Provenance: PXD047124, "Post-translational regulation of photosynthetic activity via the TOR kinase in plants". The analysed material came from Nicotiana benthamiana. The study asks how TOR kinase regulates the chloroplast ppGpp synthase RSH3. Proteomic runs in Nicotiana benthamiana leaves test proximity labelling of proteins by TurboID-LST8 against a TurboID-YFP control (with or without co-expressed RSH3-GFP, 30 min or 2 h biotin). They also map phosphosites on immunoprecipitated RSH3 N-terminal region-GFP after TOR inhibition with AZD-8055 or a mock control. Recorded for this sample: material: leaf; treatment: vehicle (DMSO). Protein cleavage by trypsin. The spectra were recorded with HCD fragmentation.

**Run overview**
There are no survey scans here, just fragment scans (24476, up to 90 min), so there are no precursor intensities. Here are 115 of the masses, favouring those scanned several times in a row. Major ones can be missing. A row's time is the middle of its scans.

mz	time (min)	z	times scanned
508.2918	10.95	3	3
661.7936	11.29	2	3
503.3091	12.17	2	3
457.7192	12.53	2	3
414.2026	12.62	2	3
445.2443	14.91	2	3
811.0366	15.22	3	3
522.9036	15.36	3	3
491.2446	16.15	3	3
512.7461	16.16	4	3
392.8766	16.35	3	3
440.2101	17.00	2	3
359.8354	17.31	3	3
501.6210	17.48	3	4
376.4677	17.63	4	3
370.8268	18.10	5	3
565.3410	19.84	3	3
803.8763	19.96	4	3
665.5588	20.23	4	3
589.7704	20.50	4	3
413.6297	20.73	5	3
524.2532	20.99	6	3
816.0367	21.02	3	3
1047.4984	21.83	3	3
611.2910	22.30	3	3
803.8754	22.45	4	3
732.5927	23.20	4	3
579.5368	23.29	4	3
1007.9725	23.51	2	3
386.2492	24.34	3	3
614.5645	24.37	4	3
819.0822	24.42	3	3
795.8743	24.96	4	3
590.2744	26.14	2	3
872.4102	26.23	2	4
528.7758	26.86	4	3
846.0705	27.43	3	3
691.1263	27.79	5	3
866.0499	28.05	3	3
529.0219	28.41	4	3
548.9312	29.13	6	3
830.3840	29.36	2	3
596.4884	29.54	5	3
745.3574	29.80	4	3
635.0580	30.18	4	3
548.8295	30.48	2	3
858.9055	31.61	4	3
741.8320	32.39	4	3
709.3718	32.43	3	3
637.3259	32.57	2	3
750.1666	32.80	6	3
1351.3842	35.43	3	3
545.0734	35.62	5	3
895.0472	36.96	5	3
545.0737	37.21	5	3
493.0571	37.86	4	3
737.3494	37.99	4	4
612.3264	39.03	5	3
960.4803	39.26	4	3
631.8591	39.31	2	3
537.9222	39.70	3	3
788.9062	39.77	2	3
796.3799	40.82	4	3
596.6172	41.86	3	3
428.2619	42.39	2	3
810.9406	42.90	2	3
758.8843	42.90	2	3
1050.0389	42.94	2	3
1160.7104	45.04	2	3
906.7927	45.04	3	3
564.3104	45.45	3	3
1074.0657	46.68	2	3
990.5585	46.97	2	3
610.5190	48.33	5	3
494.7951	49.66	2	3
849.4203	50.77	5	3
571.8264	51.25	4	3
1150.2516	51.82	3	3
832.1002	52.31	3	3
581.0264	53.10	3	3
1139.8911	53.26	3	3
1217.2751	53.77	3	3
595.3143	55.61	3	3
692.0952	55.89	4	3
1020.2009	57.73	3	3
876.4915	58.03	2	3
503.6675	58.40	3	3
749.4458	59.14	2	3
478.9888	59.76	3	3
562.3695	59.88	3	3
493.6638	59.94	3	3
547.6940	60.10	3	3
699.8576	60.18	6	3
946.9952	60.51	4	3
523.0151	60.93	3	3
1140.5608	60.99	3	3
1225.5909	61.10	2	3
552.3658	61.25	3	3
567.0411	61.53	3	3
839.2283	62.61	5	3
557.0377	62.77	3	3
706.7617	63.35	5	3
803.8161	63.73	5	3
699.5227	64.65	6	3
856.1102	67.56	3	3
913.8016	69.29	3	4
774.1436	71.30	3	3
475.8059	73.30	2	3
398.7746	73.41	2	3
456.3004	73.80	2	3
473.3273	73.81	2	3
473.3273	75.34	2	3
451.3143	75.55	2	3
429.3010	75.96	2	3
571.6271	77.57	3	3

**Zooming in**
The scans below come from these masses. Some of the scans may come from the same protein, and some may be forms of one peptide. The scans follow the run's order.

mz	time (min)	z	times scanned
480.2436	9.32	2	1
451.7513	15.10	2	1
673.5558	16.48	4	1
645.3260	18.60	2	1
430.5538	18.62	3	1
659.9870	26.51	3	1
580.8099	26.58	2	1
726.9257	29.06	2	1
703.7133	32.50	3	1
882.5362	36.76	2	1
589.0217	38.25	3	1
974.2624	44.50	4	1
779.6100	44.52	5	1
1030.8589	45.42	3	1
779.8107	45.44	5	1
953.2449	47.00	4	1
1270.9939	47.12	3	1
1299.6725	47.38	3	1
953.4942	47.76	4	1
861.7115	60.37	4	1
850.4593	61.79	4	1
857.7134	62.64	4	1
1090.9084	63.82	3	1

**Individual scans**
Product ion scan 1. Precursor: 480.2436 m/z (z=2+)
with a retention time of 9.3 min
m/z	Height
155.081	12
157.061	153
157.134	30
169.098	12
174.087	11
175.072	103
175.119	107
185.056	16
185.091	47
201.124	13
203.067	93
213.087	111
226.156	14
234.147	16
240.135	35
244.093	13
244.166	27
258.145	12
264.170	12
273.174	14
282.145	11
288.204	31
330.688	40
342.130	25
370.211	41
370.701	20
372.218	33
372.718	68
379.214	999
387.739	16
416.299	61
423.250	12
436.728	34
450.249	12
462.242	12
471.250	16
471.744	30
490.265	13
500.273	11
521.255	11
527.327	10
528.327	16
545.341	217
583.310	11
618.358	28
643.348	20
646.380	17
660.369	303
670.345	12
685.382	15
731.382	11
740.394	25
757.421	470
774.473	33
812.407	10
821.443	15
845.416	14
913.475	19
Best match: SDPDEKIR
Assignment confidence: high, 99%
Protein: Carbonic anhydrase (LOC104249330, A0A1U7YXZ6, Nicotiana sylvestris)
Annotation: y1 (175.119), y2 (288.204), y3 (416.299), y4 (545.341), y4(2+) (273.174), y5 (660.369), y5(2+) (330.688), y6 (757.421), y6(2+) (379.214), y7(2+) (436.728), b2 (203.067), y4-18 (527.327), y4-18(2+) (264.170), y5-17 (643.348), y6-17 (740.394), y6-18(2+) (370.211), y6-17(2+) (370.701), b2-18 (185.056), a2 (175.072), DP-28 internal (185.091), DP internal (213.087), EK-18 internal (240.135), EK internal (258.145), PDE internal (342.130), PDEKI internal (583.310)

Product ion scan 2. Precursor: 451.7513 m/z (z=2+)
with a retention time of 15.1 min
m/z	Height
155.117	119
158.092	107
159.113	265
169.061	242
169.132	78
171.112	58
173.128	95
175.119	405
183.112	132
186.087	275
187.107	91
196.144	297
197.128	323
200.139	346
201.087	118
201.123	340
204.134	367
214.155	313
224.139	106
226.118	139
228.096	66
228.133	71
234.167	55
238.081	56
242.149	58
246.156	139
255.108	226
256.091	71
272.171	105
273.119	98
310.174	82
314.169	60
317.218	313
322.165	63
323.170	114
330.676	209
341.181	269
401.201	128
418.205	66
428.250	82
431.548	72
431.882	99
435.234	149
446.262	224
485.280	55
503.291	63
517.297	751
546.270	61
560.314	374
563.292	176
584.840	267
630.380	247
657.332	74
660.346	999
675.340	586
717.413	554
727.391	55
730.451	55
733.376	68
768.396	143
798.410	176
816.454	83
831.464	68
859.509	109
Best match: ANSLAQ[+0.9840]LGK
Assignment confidence: high, 99%
Protein: Fructose-bisphosphate aldolase (LOC104238386, A0A1U7XN34, Nicotiana sylvestris)
Annotation: y2 (204.134), y3 (317.218), y4 (446.262), y5 (517.297), y6 (630.380), y7 (717.413), b2 (186.087), b3 (273.119), y2-17 (187.107), y4-18 (428.250), b2-17 (169.061), b3-18 (255.108), b3-17 (256.091), a2 (158.092), LAQ[+0.9840] internal (314.169), SLAQ[+0.9840] internal (401.201)

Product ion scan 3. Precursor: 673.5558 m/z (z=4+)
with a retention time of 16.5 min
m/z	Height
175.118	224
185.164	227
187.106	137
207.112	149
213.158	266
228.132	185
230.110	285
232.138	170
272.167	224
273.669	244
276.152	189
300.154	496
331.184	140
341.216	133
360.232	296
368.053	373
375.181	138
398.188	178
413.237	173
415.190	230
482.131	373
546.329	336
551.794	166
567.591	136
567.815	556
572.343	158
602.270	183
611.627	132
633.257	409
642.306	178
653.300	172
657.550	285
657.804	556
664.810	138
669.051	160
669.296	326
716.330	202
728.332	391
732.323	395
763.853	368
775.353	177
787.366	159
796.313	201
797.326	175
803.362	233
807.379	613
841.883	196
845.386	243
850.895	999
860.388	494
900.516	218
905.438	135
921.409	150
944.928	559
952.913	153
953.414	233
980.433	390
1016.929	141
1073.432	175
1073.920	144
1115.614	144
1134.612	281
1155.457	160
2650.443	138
Best match: no confident match

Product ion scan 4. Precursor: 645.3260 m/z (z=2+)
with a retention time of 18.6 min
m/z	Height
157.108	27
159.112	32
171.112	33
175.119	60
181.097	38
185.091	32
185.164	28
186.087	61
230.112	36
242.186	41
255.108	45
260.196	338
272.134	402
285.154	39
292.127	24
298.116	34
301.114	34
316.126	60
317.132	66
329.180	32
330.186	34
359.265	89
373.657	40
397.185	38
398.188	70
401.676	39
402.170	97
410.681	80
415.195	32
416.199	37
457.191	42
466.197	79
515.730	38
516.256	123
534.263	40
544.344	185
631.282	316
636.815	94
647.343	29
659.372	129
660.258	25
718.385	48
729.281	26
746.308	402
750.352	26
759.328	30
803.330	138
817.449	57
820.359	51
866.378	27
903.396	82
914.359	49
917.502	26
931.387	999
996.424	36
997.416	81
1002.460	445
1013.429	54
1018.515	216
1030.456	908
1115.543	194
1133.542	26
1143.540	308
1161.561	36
Best match: RDPFDDGQVIK
Assignment confidence: high, 99%
Protein: 30S ribosomal protein S31, chloroplastic (LOC104229391, A0A1U7X1H6, Nicotiana sylvestris)
Annotation: y2 (260.196), y3 (359.265), y5 (544.344), y6 (659.372), y6(2+) (330.186), y9 (1018.515), y10 (1133.542), b2 (272.134), b4 (516.256), b5 (631.282), b6 (746.308), b6(2+) (373.657), b7 (803.330), b7(2+) (402.170), b8 (931.387), b8(2+) (466.197), b9 (1030.456), b9(2+) (515.730), b10 (1143.540), y2-18 (242.186), y10-18 (1115.543), b2-17 (255.108), b6-17 (729.281), b8-17 (914.359), b8-18(2+) (457.191), b9-17 (1013.429), a8 (903.396), a9 (1002.460), parent-17(2+) (636.815), GQ internal (186.087), GQV internal (285.154), DGQ internal (301.114), PFDDGQ internal (660.258)

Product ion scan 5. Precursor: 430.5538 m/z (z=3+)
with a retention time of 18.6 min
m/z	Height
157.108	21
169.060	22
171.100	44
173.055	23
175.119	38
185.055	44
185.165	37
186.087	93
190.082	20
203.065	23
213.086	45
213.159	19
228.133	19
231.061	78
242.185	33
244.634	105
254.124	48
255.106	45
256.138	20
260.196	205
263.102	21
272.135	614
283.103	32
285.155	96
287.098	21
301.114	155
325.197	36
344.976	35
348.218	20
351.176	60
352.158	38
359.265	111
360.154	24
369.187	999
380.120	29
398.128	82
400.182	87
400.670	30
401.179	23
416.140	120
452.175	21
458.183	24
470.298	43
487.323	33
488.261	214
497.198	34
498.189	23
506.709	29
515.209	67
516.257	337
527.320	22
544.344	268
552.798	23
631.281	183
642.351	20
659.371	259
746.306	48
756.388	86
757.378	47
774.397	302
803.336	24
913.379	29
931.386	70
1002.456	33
Same neutral mass as scan 4, at another charge and at about the same time. Shared peaks include scan 4's b5, b6, b7, b8, y2, y3, y5 and y6.
Best match: RDPFDDGQVIK
Assignment confidence: high, 99%
Protein: 30S ribosomal protein S31, chloroplastic (LOC104229391, A0A1U7X1H6, Nicotiana sylvestris)
Annotation: y2 (260.196), y3 (359.265), y4 (487.323), y5 (544.344), y6 (659.371), y7 (774.397), b2 (272.135), b3 (369.187), b4 (516.257), b5 (631.281), b6 (746.306), b7 (803.336), b8 (931.386), y2-18 (242.185), y4-17 (470.298), y5-17 (527.320), y6-17 (642.351), y7-18 (756.388), y7-17 (757.378), b2-18 (254.124), b2-17 (255.106), b3-18 (351.176), b3-17 (352.158), b8-18 (913.379), a4 (488.261), DG internal (173.055), VI-28 internal (185.165), GQ internal (186.087), DD-28 internal (203.065), DP internal (213.086), VI internal (213.159), QV internal (228.133), DD internal (231.061), FD internal (263.102), GQV internal (285.155), DGQ internal (301.114), DPF internal (360.154), DGQV internal (400.182), DDGQ internal (416.140)

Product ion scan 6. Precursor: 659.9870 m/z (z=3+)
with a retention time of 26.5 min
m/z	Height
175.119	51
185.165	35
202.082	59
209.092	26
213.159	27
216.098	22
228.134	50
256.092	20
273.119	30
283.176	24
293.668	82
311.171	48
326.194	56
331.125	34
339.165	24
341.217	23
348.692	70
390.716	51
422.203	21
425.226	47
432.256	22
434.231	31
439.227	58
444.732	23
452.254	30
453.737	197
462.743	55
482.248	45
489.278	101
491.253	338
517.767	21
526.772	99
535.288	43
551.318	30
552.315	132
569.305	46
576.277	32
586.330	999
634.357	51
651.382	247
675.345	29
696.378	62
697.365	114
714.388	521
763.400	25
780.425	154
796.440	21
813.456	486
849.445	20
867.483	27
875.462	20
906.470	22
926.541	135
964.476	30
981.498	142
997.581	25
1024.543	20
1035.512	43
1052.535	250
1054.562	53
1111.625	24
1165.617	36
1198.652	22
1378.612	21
Best match: no peptide assigned

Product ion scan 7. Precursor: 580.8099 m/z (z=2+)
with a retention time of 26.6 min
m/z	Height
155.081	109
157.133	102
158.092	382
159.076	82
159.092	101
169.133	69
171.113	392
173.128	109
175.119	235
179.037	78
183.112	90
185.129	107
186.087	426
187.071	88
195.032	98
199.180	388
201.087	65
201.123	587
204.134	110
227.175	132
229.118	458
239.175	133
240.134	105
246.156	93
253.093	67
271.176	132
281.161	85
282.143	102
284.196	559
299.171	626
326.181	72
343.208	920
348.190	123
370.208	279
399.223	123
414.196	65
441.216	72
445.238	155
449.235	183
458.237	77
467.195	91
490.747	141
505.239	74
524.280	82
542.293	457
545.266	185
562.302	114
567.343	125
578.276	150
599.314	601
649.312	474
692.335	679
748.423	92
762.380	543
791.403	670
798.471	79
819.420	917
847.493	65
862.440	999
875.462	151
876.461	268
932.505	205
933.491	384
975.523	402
Best match: NALAVFSDPAR
Assignment confidence: fairly high, 90%
Protein: NF-X1-type zinc finger protein NFXL1 (LOC104218655, A0A1U7VYN9, Nicotiana sylvestris)
Annotation: y1 (175.119), y2 (246.156), y3 (343.208), y4 (458.237), y5 (545.266), y6 (692.335), y7 (791.403), y8 (862.440), y9 (975.523), b2 (186.087), b3 (299.171), b4 (370.208), y3-17 (326.181), b3-18 (281.161), b3-17 (282.143), b6-17 (599.314), a2 (158.092), a3 (271.176), AL-28 internal (157.133), AL internal (185.129)
Further peaks fit a co-eluting peptide: GILLYGPPGSGK/2 at m/z 579.83, with b2 (171.113), y2 (204.134), b3 (284.196), y4 (348.190), y5 (445.238), y6 (542.293), y8 (762.380), y9 (875.462)

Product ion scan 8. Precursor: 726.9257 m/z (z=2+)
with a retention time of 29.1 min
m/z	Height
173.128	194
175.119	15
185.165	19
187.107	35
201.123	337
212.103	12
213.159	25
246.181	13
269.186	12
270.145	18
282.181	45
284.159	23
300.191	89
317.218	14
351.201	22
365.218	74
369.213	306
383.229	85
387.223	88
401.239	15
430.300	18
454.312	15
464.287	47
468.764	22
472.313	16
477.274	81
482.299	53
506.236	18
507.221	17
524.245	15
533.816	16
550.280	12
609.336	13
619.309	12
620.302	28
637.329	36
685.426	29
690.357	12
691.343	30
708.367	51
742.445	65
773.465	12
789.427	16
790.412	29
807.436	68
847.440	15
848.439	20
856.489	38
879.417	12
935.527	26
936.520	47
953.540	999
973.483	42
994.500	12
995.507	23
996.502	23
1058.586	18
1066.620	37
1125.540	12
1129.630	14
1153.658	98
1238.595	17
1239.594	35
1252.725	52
Best match: TVVSIPNGPSALAVK
Assignment confidence: high, 99%
Protein: Fructose-bisphosphate aldolase (LOC104238386, A0A1U7XN34, Nicotiana sylvestris)
Annotation: y2 (246.181), y3 (317.218), y4 (430.300), y7 (685.426), y8 (742.445), y9 (856.489), y10 (953.540), y10(2+) (477.274), y11 (1066.620), y11(2+) (533.816), y12 (1153.658), y13 (1252.725), b2 (201.123), b3 (300.191), b4 (387.223), y10-18 (935.527), y10-17 (936.520), y10-17(2+) (468.764), b3-18 (282.181), b4-18 (369.213), b5-18 (482.299), a2 (173.128), VS internal (187.107), PN internal (212.103), PNGPSA internal (524.245)

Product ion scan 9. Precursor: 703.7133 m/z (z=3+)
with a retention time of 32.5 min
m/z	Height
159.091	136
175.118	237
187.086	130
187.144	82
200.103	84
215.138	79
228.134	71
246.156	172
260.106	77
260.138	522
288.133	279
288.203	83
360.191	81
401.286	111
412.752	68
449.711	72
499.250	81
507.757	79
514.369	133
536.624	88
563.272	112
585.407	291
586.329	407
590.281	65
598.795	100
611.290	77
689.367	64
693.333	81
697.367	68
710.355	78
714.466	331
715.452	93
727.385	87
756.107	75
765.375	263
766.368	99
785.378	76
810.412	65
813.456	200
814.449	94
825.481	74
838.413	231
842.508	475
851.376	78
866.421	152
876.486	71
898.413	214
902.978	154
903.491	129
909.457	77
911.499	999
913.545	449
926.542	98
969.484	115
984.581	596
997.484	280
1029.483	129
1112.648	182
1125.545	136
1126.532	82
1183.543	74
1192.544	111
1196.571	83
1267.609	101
Best match: TWGGRPENVQAAQEALLIR
Assignment confidence: high, 99%
Protein: Fructose-bisphosphate aldolase (LOC104238386, A0A1U7XN34, Nicotiana sylvestris)
Annotation: y1 (175.118), y2 (288.203), y3 (401.286), y4 (514.369), y5 (585.407), y7 (842.508), y8 (913.545), y9 (984.581), y10 (1112.648), y17(2+) (911.499), b2 (288.133), b8 (898.413), b8(2+) (449.711), b9 (997.484), b9(2+) (499.250), b10 (1125.545), b10(2+) (563.272), b11 (1196.571), b11(2+) (598.795), b12 (1267.609), y7-17 (825.481), y7-18(2+) (412.752), y17-17(2+) (902.978), b7-18 (766.368), b11-17(2+) (590.281), a2 (260.138), a9 (969.484), QA internal (200.103), VQ internal (228.134), imm. W (159.091)

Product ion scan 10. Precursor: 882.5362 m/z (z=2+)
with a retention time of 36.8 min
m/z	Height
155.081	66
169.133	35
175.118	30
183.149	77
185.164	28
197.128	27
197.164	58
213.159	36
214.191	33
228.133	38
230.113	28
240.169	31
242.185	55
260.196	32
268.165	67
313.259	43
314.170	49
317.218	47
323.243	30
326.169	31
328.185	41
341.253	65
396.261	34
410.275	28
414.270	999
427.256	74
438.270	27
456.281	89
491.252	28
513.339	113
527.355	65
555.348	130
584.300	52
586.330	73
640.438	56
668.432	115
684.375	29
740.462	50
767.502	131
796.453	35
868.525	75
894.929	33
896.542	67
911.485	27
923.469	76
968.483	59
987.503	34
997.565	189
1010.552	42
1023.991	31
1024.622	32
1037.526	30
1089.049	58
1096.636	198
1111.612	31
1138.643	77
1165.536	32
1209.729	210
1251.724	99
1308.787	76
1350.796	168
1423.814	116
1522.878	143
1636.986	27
Best match: KIVDVLVEQNIVPGIK
Assignment confidence: high, 99%
Protein: a variant or close relative of Fructose-bisphosphate aldolase (LOC104238386, A0A1U7XN34, Nicotiana sylvestris)
Annotation: y2 (260.196), y3 (317.218), y4 (414.270), y5 (513.339), y7 (740.462), y8 (868.525), y9 (997.565), y10 (1096.636), y12 (1308.787), y13 (1423.814), y14 (1522.878), b2 (242.185), b3 (341.253), b4 (456.281), b5 (555.348), b6 (668.432), b7 (767.502), b8 (896.542), b10 (1138.643), b11 (1251.724), b12 (1350.796), y4-18 (396.261), b3-18 (323.243), b4-18 (438.270), a2 (214.191), a3 (313.259), a5 (527.355), a6 (640.438), PG internal (155.081), VP-28 internal (169.133), IV-28 internal (185.164), VP internal (197.128), IV internal (213.159), NI internal (228.133), PGI internal (268.165), VDV internal (314.170), IVD internal (328.185), IVDV internal (427.256)

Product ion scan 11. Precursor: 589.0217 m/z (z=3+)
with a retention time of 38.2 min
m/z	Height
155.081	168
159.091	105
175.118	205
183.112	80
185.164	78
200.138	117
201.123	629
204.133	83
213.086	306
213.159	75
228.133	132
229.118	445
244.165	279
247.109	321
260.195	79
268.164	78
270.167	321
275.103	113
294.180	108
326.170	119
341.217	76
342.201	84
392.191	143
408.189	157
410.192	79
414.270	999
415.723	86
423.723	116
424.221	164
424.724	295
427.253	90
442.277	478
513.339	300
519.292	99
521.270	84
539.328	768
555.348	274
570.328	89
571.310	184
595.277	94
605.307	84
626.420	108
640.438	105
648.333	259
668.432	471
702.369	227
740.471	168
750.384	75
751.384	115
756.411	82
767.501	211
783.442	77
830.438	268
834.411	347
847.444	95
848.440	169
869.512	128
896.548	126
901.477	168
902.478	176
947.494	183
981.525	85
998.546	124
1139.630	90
Against scan 10, this peptide measures about 0.99 Da heavier. The peaks in common include that scan's b5, b6, b7, b8, y2, y4, y5 and y7. Shifted by that mass: scan 10's b10 to 1139.630, y8 to 869.512, y9 to 998.546.
Best match: KIVDVLVEQ[+0.9840]NIVPGIK
Assignment confidence: fairly high, 95%
Protein: a variant or close relative of Fructose-bisphosphate aldolase (LOC104238386, A0A1U7XN34, Nicotiana sylvestris)
Annotation: y2 (260.195), y4 (414.270), y5 (513.339), y6 (626.420), y7 (740.471), y8 (869.512), y9 (998.546), b5 (555.348), b6 (668.432), b7 (767.501), b8 (896.548), b10 (1139.630), b10(2+) (570.328), y9-17 (981.525), a6 (640.438), PGI internal (268.164), LVE internal (342.201), IVDV internal (427.253)

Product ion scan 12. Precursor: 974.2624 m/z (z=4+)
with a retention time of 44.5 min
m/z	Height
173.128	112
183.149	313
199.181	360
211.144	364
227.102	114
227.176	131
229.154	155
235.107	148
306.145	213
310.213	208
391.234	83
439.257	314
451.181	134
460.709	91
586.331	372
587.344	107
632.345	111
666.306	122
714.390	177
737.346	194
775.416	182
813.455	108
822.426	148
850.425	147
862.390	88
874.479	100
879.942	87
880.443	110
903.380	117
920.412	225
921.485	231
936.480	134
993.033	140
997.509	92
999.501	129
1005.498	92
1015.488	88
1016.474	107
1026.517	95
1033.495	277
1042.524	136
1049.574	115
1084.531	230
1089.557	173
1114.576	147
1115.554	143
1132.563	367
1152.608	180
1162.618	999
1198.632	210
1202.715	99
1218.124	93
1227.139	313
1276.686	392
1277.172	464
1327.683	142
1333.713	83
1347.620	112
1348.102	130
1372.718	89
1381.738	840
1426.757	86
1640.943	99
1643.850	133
Best match: YAAISQDNGLVPIVEPEILLDGEHNIDRTFEVAKK
Assignment confidence: fairly high, 90%
Protein: a variant or close relative of Fructose-bisphosphate aldolase (LOC104238386, A0A1U7XN34, Nicotiana sylvestris)
Annotation: y14 (1643.850), y14(2+) (822.426), y15(2+) (879.942), y16(2+) (936.480), y17(2+) (993.033), y18(2+) (1049.574), y20(2+) (1162.618), y20(3+) (775.416), y21(2+) (1227.139), y24(2+) (1381.738), b2 (235.107), b3 (306.145), b9 (920.412), b10 (1033.495), b11 (1132.563), y21-18(2+) (1218.124), b9-17 (903.380), b10-18 (1015.488), b10-17 (1016.474), a10 (1005.498), PI-28 internal (183.149), IL-28 internal (199.181), PI internal (211.144), EP internal (227.102), IL internal (227.176), LVP internal (310.213), PIVE internal (439.257), y15(2+) 13C (880.443)

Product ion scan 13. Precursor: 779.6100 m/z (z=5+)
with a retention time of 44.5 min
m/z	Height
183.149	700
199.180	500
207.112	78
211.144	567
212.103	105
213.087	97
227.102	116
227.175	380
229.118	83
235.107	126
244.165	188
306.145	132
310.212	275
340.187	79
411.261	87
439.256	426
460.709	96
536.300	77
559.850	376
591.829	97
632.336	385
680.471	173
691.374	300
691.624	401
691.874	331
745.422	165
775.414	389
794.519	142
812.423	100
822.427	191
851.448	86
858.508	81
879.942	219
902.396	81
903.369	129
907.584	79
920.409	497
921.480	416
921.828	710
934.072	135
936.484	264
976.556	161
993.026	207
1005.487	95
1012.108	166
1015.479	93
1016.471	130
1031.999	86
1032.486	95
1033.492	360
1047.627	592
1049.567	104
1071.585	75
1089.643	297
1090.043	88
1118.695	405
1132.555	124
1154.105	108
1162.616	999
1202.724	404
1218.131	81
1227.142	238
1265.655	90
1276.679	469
The same neutral mass as scan 12, at another charge and at about the same time. Shared peaks include that scan's y14(2+), y15(2+), y16(2+), y17(2+), y18(2+), y20(2+), y20(3+) and y21(2+).
Best match: YAAISQDNGLVPIVEPEILLDGEHNIDRTFEVAKK
Assignment confidence: fairly high, 90%
Protein: a variant or close relative of Fructose-bisphosphate aldolase (LOC104238386, A0A1U7XN34, Nicotiana sylvestris)
Annotation: y14(2+) (822.427), y15(2+) (879.942), y16(2+) (936.484), y17(2+) (993.026), y18(2+) (1049.567), y20(2+) (1162.616), y20(3+) (775.414), y21(2+) (1227.142), y22(2+) (1276.679), y22(3+) (851.448), b2 (235.107), b3 (306.145), b9 (920.409), b10 (1033.492), b11 (1132.555), y20-17(2+) (1154.105), y21-18(2+) (1218.131), b9-18 (902.396), b10-18 (1015.479), b10-17 (1016.471), a2 (207.112), LVP internal (310.212), PEI internal (340.187), PIVE internal (439.256)

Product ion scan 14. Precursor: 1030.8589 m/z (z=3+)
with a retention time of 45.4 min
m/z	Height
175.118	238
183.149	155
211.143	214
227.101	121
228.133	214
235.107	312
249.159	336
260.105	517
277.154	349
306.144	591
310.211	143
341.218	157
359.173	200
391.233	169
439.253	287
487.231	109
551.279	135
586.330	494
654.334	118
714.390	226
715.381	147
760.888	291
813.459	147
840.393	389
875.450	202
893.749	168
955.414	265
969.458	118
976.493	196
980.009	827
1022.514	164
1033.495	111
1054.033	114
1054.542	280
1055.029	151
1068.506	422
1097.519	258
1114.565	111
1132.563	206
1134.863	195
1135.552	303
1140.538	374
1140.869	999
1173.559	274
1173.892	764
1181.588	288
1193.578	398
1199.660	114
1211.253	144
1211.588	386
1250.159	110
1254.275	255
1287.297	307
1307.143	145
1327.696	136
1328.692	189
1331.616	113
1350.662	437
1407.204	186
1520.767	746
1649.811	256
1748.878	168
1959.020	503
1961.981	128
Compared with scan 13, the neutral mass is about 803.46 Da lighter. Shared peaks include that scan's b2, b3, b10 and b11. Shifted by that mass, divided by the ion's charge: scan 13's y20(2+) to 760.888 (y13(2+) here).
Best match: YAAISQDNGLVPIVEPEILLDGEHNIDR
Assignment confidence: fairly high, 90%
Protein: Fructose-bisphosphate aldolase (LOC104238386, A0A1U7XN34, Nicotiana sylvestris)
Annotation: y1 (175.118), y5 (654.334), y7 (840.393), y8 (955.414), y9 (1068.506), y10 (1181.588), y13 (1520.767), y13(2+) (760.888), y14 (1649.811), y15 (1748.878), y17 (1959.020), y17(2+) (980.009), b2 (235.107), b3 (306.144), b10 (1033.495), b11 (1132.563), LVP internal (310.211), PIVE internal (439.253)

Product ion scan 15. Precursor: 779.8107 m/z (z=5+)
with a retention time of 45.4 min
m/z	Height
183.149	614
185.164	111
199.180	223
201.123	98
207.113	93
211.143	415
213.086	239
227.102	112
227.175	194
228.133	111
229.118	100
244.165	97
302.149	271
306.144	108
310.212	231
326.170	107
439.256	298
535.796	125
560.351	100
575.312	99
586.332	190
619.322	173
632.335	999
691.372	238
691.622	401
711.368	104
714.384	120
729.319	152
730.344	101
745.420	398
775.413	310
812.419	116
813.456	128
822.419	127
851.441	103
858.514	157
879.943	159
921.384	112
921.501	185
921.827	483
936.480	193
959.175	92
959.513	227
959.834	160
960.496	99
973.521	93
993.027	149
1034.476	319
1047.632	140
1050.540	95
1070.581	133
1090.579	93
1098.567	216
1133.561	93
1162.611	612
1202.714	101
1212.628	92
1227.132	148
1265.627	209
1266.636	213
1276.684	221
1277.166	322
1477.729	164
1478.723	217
Compared with scan 12, this peptide measures about 1.00 Da heavier. Recurring here: scan 12's b3, y14(2+), y15(2+), y16(2+), y17(2+), y20(2+), y20(3+) and y21(2+). Shifted by that mass: scan 12's b10 to 1034.476, b11 to 1133.561.
Best match: YAAISQDN[+0.9840]GLVPIVEPEILLDGEHNIDRTFEVAKK
Assignment confidence: low, 60%
Also possible: YAAISQ[+0.9840]DNGLVPIVEPEILLDGEHNIDRTFEVAKK, very low, 25%; other, very low, 15%
Protein: a variant or close relative of Fructose-bisphosphate aldolase (LOC104238386, A0A1U7XN34, Nicotiana sylvestris)
Annotation (top candidate): y14(2+) (822.419), y15(2+) (879.943), y16(2+) (936.480), y17(2+) (993.027), y20(2+) (1162.611), y20(3+) (775.413), y21(2+) (1227.132), y22(2+) (1276.684), y22(3+) (851.441), y24(3+) (921.501), b3 (306.144), b9 (921.384), b10 (1034.476), b11 (1133.561), a2 (207.113), LVP internal (310.212), VEP internal (326.170), PIVE internal (439.256)

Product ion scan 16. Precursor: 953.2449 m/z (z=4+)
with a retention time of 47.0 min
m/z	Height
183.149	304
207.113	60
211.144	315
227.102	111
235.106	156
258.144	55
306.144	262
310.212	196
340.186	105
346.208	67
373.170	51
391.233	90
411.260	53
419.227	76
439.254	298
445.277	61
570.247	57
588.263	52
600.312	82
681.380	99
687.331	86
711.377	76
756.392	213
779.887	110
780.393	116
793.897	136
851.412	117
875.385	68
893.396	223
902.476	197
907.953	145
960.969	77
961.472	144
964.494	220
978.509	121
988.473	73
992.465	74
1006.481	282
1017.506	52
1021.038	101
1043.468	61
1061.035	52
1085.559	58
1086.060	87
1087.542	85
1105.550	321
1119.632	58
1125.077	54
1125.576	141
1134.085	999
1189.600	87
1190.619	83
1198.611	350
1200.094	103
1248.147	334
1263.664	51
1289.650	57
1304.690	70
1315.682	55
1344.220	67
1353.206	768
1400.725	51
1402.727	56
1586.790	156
Best match: YAAISQDSGLVPIVEPEILLDGEHGIDRTFEVAQK
Assignment confidence: high, 99%
Protein: a variant or close relative of Fructose-bisphosphate aldolase (LOC104238386, A0A1U7XN34, Nicotiana sylvestris)
Annotation: y3 (346.208), y4 (445.277), y11 (1263.664), y12 (1400.725), y14 (1586.790), y14(2+) (793.897), y15(2+) (851.412), y16(2+) (907.953), y17(2+) (964.494), y18(2+) (1021.038), y19(2+) (1085.559), y20(2+) (1134.085), y20(3+) (756.392), y21(2+) (1198.611), y22(2+) (1248.147), y23(2+) (1304.690), y24(2+) (1353.206), y24(3+) (902.476), b2 (235.106), b3 (306.144), b4 (419.227), b9 (893.396), b10 (1006.481), b11 (1105.550), b13 (1315.682), y2-17 (258.144), y20-18(2+) (1125.077), y20-17(2+) (1125.576), b9-18 (875.385), b10-18 (988.473), b11-18 (1087.542), a2 (207.113), a4 (391.233), PI-28 internal (183.149), PI internal (211.144), EP internal (227.102), LVP internal (310.212), PEI internal (340.186), DSGL internal (373.170), PIVE internal (439.254), PEILLD internal (681.380), y19(2+) 13C (1086.060)

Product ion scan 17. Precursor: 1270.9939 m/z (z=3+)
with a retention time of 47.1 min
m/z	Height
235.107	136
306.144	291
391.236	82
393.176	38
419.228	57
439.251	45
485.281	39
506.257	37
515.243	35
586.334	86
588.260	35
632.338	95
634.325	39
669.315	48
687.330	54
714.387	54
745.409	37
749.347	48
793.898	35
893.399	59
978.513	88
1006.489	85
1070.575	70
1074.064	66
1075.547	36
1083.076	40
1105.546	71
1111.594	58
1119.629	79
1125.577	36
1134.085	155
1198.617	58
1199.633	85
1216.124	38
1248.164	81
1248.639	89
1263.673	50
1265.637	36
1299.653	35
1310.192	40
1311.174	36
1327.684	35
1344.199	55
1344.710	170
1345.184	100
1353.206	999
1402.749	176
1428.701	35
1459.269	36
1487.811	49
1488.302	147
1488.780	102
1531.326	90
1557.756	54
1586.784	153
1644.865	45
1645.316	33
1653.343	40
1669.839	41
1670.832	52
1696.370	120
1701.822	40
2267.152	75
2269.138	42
Best match: YAAISQDSGLVPIVEPEILLDGEHGIDRTFEVAQK as its M+1 isotope
Assignment confidence: fairly high, 90%
Protein: a variant or close relative of Fructose-bisphosphate aldolase (LOC104238386, A0A1U7XN34, Nicotiana sylvestris)
Annotation: y11 (1263.673), y11(2+) (632.338), y14 (1586.784), y14(2+) (793.898), y15 (1701.822), y20 (2267.152), y20(2+) (1134.085), y21(2+) (1198.617), y22(2+) (1248.164), y24(2+) (1353.206), y25(2+) (1402.749), y26(2+) (1459.269), y27(2+) (1487.811), y28(2+) (1531.326), y31(2+) (1696.370), b2 (235.107), b3 (306.144), b4 (419.228), b5 (506.257), b6 (634.325), b7 (749.347), b9 (893.399), b10 (1006.489), b11 (1105.546), y9-18 (1075.547), y20-17(2+) (1125.577), y24-18(2+) (1344.199), y24-17(2+) (1344.710), b24-17(2+) (1265.637), a4 (391.236), y27(2+) 13C (1488.302)

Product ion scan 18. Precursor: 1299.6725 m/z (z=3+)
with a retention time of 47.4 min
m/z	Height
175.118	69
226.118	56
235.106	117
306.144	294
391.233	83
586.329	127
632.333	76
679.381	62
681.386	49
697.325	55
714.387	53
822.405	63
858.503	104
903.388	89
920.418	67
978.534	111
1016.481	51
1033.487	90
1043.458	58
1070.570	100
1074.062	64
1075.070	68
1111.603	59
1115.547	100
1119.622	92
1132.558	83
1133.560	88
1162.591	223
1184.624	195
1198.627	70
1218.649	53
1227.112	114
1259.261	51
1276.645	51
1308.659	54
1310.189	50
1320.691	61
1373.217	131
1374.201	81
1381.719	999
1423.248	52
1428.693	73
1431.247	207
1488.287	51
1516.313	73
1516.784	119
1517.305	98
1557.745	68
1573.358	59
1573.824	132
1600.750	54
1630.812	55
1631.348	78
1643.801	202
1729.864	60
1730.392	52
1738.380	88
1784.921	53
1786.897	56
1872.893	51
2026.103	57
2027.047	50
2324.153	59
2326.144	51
Best match: YAAISQDNGLVPIVEPEILLDGEHNIDRTFEVAQK as its M+3 isotope
Assignment confidence: fairly high, 90%
Protein: Fructose-bisphosphate aldolase (LOC104238386, A0A1U7XN34, Nicotiana sylvestris)
Annotation: y8 (978.534), y11 (1320.691), y14 (1643.801), y14(2+) (822.405), y20 (2324.153), y20(2+) (1162.591), y21(2+) (1227.112), y22(2+) (1276.645), y24(2+) (1381.719), y25(2+) (1431.247), y27(2+) (1516.313), y29(2+) (1630.812), y31(2+) (1738.380), b2 (235.106), b3 (306.144), b9 (920.418), b10 (1033.487), b11 (1132.558), y24-17(2+) (1373.217), y31-17(2+) (1729.864), b9-17 (903.388), b11-17 (1115.547), b11 13C (1133.560)

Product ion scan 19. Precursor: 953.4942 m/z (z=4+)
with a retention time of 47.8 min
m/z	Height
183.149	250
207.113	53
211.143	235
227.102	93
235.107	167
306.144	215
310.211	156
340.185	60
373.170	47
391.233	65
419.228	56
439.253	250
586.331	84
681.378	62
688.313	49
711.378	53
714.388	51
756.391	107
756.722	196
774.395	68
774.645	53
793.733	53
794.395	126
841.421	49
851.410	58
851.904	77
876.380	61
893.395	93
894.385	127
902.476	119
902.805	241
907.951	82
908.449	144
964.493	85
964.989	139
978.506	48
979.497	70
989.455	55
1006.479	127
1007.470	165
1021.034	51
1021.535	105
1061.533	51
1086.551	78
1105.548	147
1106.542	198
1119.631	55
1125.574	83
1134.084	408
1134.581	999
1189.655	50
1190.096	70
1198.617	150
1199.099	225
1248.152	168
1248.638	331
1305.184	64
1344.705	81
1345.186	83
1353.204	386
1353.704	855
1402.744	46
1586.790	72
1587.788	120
Best match: YAAISQDSGLVPIVEPEILLDGEHGIDRTFEVAQK as its M+1 isotope
Assignment confidence: low, 40%
Also possible: YAAISQDSGLVPIVEPEILLDGEHGIDRTFEVAQ[+0.9840]K, very low, 35%; other, very low, 25%
Protein: a variant or close relative of Fructose-bisphosphate aldolase (LOC104238386, A0A1U7XN34, Nicotiana sylvestris), if the peptide is right
Annotation (top candidate): y14 (1586.790), y15(2+) (851.410), y16(2+) (907.951), y17(2+) (964.493), y18(2+) (1021.034), y20(2+) (1134.084), y20(3+) (756.391), y24(2+) (1353.204), y24(3+) (902.476), y25(2+) (1402.744), b2 (235.107), b3 (306.144), b4 (419.228), b9 (893.395), b10 (1006.479), b11 (1105.548), y20-17(2+) (1125.574), y21-17(2+) (1190.096), b10-17 (989.455), a2 (207.113), a4 (391.233), LVP internal (310.211), PEI internal (340.185), DSGL internal (373.170), PIVE internal (439.253), PEILLD internal (681.378), y20(3+) 13C (756.722), y15(2+) 13C (851.904), y24(3+) 13C (902.805), y16(2+) 13C (908.449), y17(2+) 13C (964.989), y18(2+) 13C (1021.535), b11 13C (1106.542), y20(2+) 13C (1134.581), y24(2+) 13C (1353.704), y14 13C (1587.788)

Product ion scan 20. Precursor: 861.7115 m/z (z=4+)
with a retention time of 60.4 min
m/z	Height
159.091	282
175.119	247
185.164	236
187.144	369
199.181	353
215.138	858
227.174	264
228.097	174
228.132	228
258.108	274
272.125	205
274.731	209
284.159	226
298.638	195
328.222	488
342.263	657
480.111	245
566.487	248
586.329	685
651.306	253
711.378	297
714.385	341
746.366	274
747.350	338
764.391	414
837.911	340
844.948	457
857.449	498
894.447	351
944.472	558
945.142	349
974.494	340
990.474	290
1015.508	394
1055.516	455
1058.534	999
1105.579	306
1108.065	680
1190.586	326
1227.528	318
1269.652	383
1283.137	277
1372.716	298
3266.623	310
Best match: TLLITAPGLGQYVSGAILFEETLYQSTTDGRK as its M+1 isotope
Assignment confidence: fairly high, 90%
Protein: a variant or close relative of Fructose-bisphosphate aldolase (LOC104238386, A0A1U7XN34, Nicotiana sylvestris)
Annotation: y4(3+) (159.091), y7 (764.391), y9 (1055.516), y11 (1269.652), y14(2+) (837.911), y15(2+) (894.447), y19(2+) (1058.534), y20(2+) (1108.065), b2 (215.138), b3 (328.222), y7-18 (746.366), y7-17 (747.350), a2 (187.144)

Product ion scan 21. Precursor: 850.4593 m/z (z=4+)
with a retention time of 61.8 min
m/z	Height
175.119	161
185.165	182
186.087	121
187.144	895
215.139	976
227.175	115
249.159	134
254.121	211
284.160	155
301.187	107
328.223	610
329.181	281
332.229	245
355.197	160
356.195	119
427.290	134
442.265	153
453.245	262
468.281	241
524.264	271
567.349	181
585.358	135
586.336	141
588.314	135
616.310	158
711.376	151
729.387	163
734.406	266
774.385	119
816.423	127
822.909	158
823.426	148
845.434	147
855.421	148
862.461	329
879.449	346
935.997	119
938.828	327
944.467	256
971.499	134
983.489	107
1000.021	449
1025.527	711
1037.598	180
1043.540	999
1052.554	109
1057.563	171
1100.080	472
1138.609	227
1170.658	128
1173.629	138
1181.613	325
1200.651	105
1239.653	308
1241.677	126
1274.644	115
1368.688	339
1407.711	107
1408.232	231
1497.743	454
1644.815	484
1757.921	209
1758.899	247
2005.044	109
Best match: TLLVSAPGLGQYISGAILFEETLYQSTVDGKK
Assignment confidence: high, 99%
Protein: Fructose-bisphosphate aldolase (LOC104238386, A0A1U7XN34, Nicotiana sylvestris)
Annotation: y3 (332.229), y7 (734.406), y8 (862.461), y9 (1025.527), y10 (1138.609), y11 (1239.653), y12 (1368.688), y13 (1497.743), y14 (1644.815), y14(2+) (822.909), y15(2+) (879.449), y16(2+) (935.997), y17(2+) (971.499), y18(2+) (1000.021), y19(2+) (1043.540), y20(2+) (1100.080), y21(2+) (1181.613), y26(2+) (1407.711), y26(3+) (938.828), b2 (215.139), b3 (328.223), b4 (427.290), b6 (585.358), b11 (1037.598), b12 (1200.651), y8-17 (845.434), b6-18 (567.349), a2 (187.144), GQ internal (186.087), LL internal (227.175), ISGA internal (329.181), VSAP internal (355.197), GLGQ internal (356.195), PGLGQ internal (453.245), PGLGQY internal (616.310)

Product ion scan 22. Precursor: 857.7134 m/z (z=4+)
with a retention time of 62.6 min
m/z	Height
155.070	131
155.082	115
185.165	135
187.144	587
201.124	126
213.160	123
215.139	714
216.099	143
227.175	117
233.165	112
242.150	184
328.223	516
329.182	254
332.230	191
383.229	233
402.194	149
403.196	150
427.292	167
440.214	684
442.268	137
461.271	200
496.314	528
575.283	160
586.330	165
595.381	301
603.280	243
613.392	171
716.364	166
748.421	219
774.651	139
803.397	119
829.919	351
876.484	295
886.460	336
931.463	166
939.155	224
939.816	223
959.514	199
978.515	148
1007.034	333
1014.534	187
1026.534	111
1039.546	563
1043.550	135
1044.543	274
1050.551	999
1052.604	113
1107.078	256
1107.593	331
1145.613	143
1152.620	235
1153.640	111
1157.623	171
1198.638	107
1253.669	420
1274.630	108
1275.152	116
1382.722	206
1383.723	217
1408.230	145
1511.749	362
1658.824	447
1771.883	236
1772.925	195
Best match: TLLVSVPGLGDYISGAILFEETLYQSTVEGKK
Assignment confidence: high, 99%
Protein: a variant or close relative of Fructose-bisphosphate aldolase (LOC104238386, A0A1U7XN34, Nicotiana sylvestris)
Annotation: y3 (332.230), y4 (461.271), y7 (748.421), y8 (876.484), y9 (1039.546), y10 (1152.620), y11 (1253.669), y12 (1382.722), y13 (1511.749), y14 (1658.824), y14(2+) (829.919), y15 (1771.883), y15(2+) (886.460), y17(2+) (978.515), y18(2+) (1007.034), y19(2+) (1050.551), y20(2+) (1107.078), y23(2+) (1274.630), y26(2+) (1408.230), y26(3+) (939.155), b2 (215.139), b3 (328.223), b4 (427.292), b6 (613.392), b11 (1052.604), b5-18 (496.314), b6-18 (595.381), a2 (187.144), PG internal (155.082), LV-28 internal (185.165), IS internal (201.124), LV internal (213.160), QS internal (216.099), LL internal (227.175), GAI internal (242.150), ISGA internal (329.182), VSVP internal (383.229), PGLGD internal (440.214), PGLGDY internal (603.280), y12 13C (1383.723)

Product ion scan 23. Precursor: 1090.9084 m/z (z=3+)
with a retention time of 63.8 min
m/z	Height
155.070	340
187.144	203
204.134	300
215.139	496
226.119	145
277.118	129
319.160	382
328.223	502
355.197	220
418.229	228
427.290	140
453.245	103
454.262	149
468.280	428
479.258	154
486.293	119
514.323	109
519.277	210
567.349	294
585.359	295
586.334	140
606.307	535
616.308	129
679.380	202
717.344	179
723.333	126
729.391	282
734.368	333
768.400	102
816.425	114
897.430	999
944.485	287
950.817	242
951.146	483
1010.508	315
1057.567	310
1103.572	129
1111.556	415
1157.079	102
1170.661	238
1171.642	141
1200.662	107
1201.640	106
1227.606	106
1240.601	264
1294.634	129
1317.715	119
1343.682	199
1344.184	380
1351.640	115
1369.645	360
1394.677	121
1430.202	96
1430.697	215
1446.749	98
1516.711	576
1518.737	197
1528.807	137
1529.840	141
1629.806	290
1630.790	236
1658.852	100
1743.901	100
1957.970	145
Against scan 21, the neutral mass is about 128.10 Da lighter. Shared peaks include that scan's b2, b3, b4, b6 and b12. Shifted by that mass: that scan's y7 to 606.307 (y6 here), y8 to 734.368 (y7 here), y9 to 897.430 (y8 here), y10 to 1010.508 (y9 here), y11 to 1111.556 (y10 here).
Best match: TLLVSAPGLGQYISGAILFEETLYQSTVDGK
Assignment confidence: high, 99%
Protein: Fructose-bisphosphate aldolase (LOC104238386, A0A1U7XN34, Nicotiana sylvestris)
Annotation: y2 (204.134), y3 (319.160), y4 (418.229), y5 (519.277), y6 (606.307), y7 (734.368), y8 (897.430), y9 (1010.508), y10 (1111.556), y11 (1240.601), y12 (1369.645), y13 (1516.711), y14 (1629.806), y18 (1957.970), y25(2+) (1343.682), b2 (215.139), b3 (328.223), b4 (427.290), b5 (514.323), b6 (585.359), b12 (1200.662), y7-17 (717.344), y12-18 (1351.640), b6-18 (567.349), a2 (187.144), APG internal (226.119), FE internal (277.118), VSAP internal (355.197), PGLGQ internal (453.245), PGLGQY internal (616.308), y25(2+) 13C (1344.184)

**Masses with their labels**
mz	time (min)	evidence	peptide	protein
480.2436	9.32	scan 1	SDPDEKIR	Carbonic anhydrase (A0A1U7YXZ6)
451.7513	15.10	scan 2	ANSLAQ[+0.9840]LGK	Fructose-bisphosphate aldolase (A0A1U7XN34)
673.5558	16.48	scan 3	unassigned	-
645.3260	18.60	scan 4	RDPFDDGQVIK	30S ribosomal protein S31, chloroplastic (A0A1U7X1H6)
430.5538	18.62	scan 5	RDPFDDGQVIK	30S ribosomal protein S31, chloroplastic (A0A1U7X1H6)
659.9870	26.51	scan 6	unassigned	-
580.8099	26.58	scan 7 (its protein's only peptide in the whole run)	NALAVFSDPAR	NF-X1-type zinc finger protein NFXL1 (A0A1U7VYN9) (rests on one peptide)
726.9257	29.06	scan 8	TVVSIPNGPSALAVK	Fructose-bisphosphate aldolase (A0A1U7XN34)
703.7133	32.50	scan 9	TWGGRPENVQAAQEALLIR	Fructose-bisphosphate aldolase (A0A1U7XN34)
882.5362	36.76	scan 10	KIVDVLVEQNIVPGIK	a variant or close relative of Fructose-bisphosphate aldolase (A0A1U7XN34)
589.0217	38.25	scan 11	KIVDVLVEQ[+0.9840]NIVPGIK	a variant or close relative of Fructose-bisphosphate aldolase (A0A1U7XN34)
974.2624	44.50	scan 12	YAAISQDNGLVPIVEPEILLDGEHNIDRTFEVAKK	a variant or close relative of Fructose-bisphosphate aldolase (A0A1U7XN34)
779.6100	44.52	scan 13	YAAISQDNGLVPIVEPEILLDGEHNIDRTFEVAKK	a variant or close relative of Fructose-bisphosphate aldolase (A0A1U7XN34)
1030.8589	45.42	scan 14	YAAISQDNGLVPIVEPEILLDGEHNIDR	Fructose-bisphosphate aldolase (A0A1U7XN34)
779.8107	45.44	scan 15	YAAISQDN[+0.9840]GLVPIVEPEILLDGEHNIDRTFEVAKK (site uncertain)	a variant or close relative of Fructose-bisphosphate aldolase (A0A1U7XN34)
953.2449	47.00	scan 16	YAAISQDSGLVPIVEPEILLDGEHGIDRTFEVAQK	a variant or close relative of Fructose-bisphosphate aldolase (A0A1U7XN34)
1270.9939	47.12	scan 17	YAAISQDSGLVPIVEPEILLDGEHGIDRTFEVAQK as its M+1 isotope	a variant or close relative of Fructose-bisphosphate aldolase (A0A1U7XN34)
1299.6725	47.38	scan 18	YAAISQDNGLVPIVEPEILLDGEHNIDRTFEVAQK as its M+3 isotope	Fructose-bisphosphate aldolase (A0A1U7XN34)
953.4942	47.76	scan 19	YAAISQDSGLVPIVEPEILLDGEHGIDRTFEVAQK as its M+1 isotope (only a guess)	a variant or close relative of Fructose-bisphosphate aldolase (A0A1U7XN34), if the peptide is right
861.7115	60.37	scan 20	TLLITAPGLGQYVSGAILFEETLYQSTTDGRK as its M+1 isotope	a variant or close relative of Fructose-bisphosphate aldolase (A0A1U7XN34)
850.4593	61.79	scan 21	TLLVSAPGLGQYISGAILFEETLYQSTVDGKK	Fructose-bisphosphate aldolase (A0A1U7XN34)
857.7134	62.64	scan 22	TLLVSVPGLGDYISGAILFEETLYQSTVEGKK	a variant or close relative of Fructose-bisphosphate aldolase (A0A1U7XN34)
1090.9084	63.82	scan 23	TLLVSAPGLGQYISGAILFEETLYQSTVDGK	Fructose-bisphosphate aldolase (A0A1U7XN34)

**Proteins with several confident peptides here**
- Scans 2, 8, 9, 10, 11, 12, 13, 14, 15, 16, 17, 18, 20, 21, 22 and 23: 12 peptides of Fructose-bisphosphate aldolase (LOC104238386, A0A1U7XN34, Nicotiana sylvestris) or of its close relatives. Scan 19 may belong here too.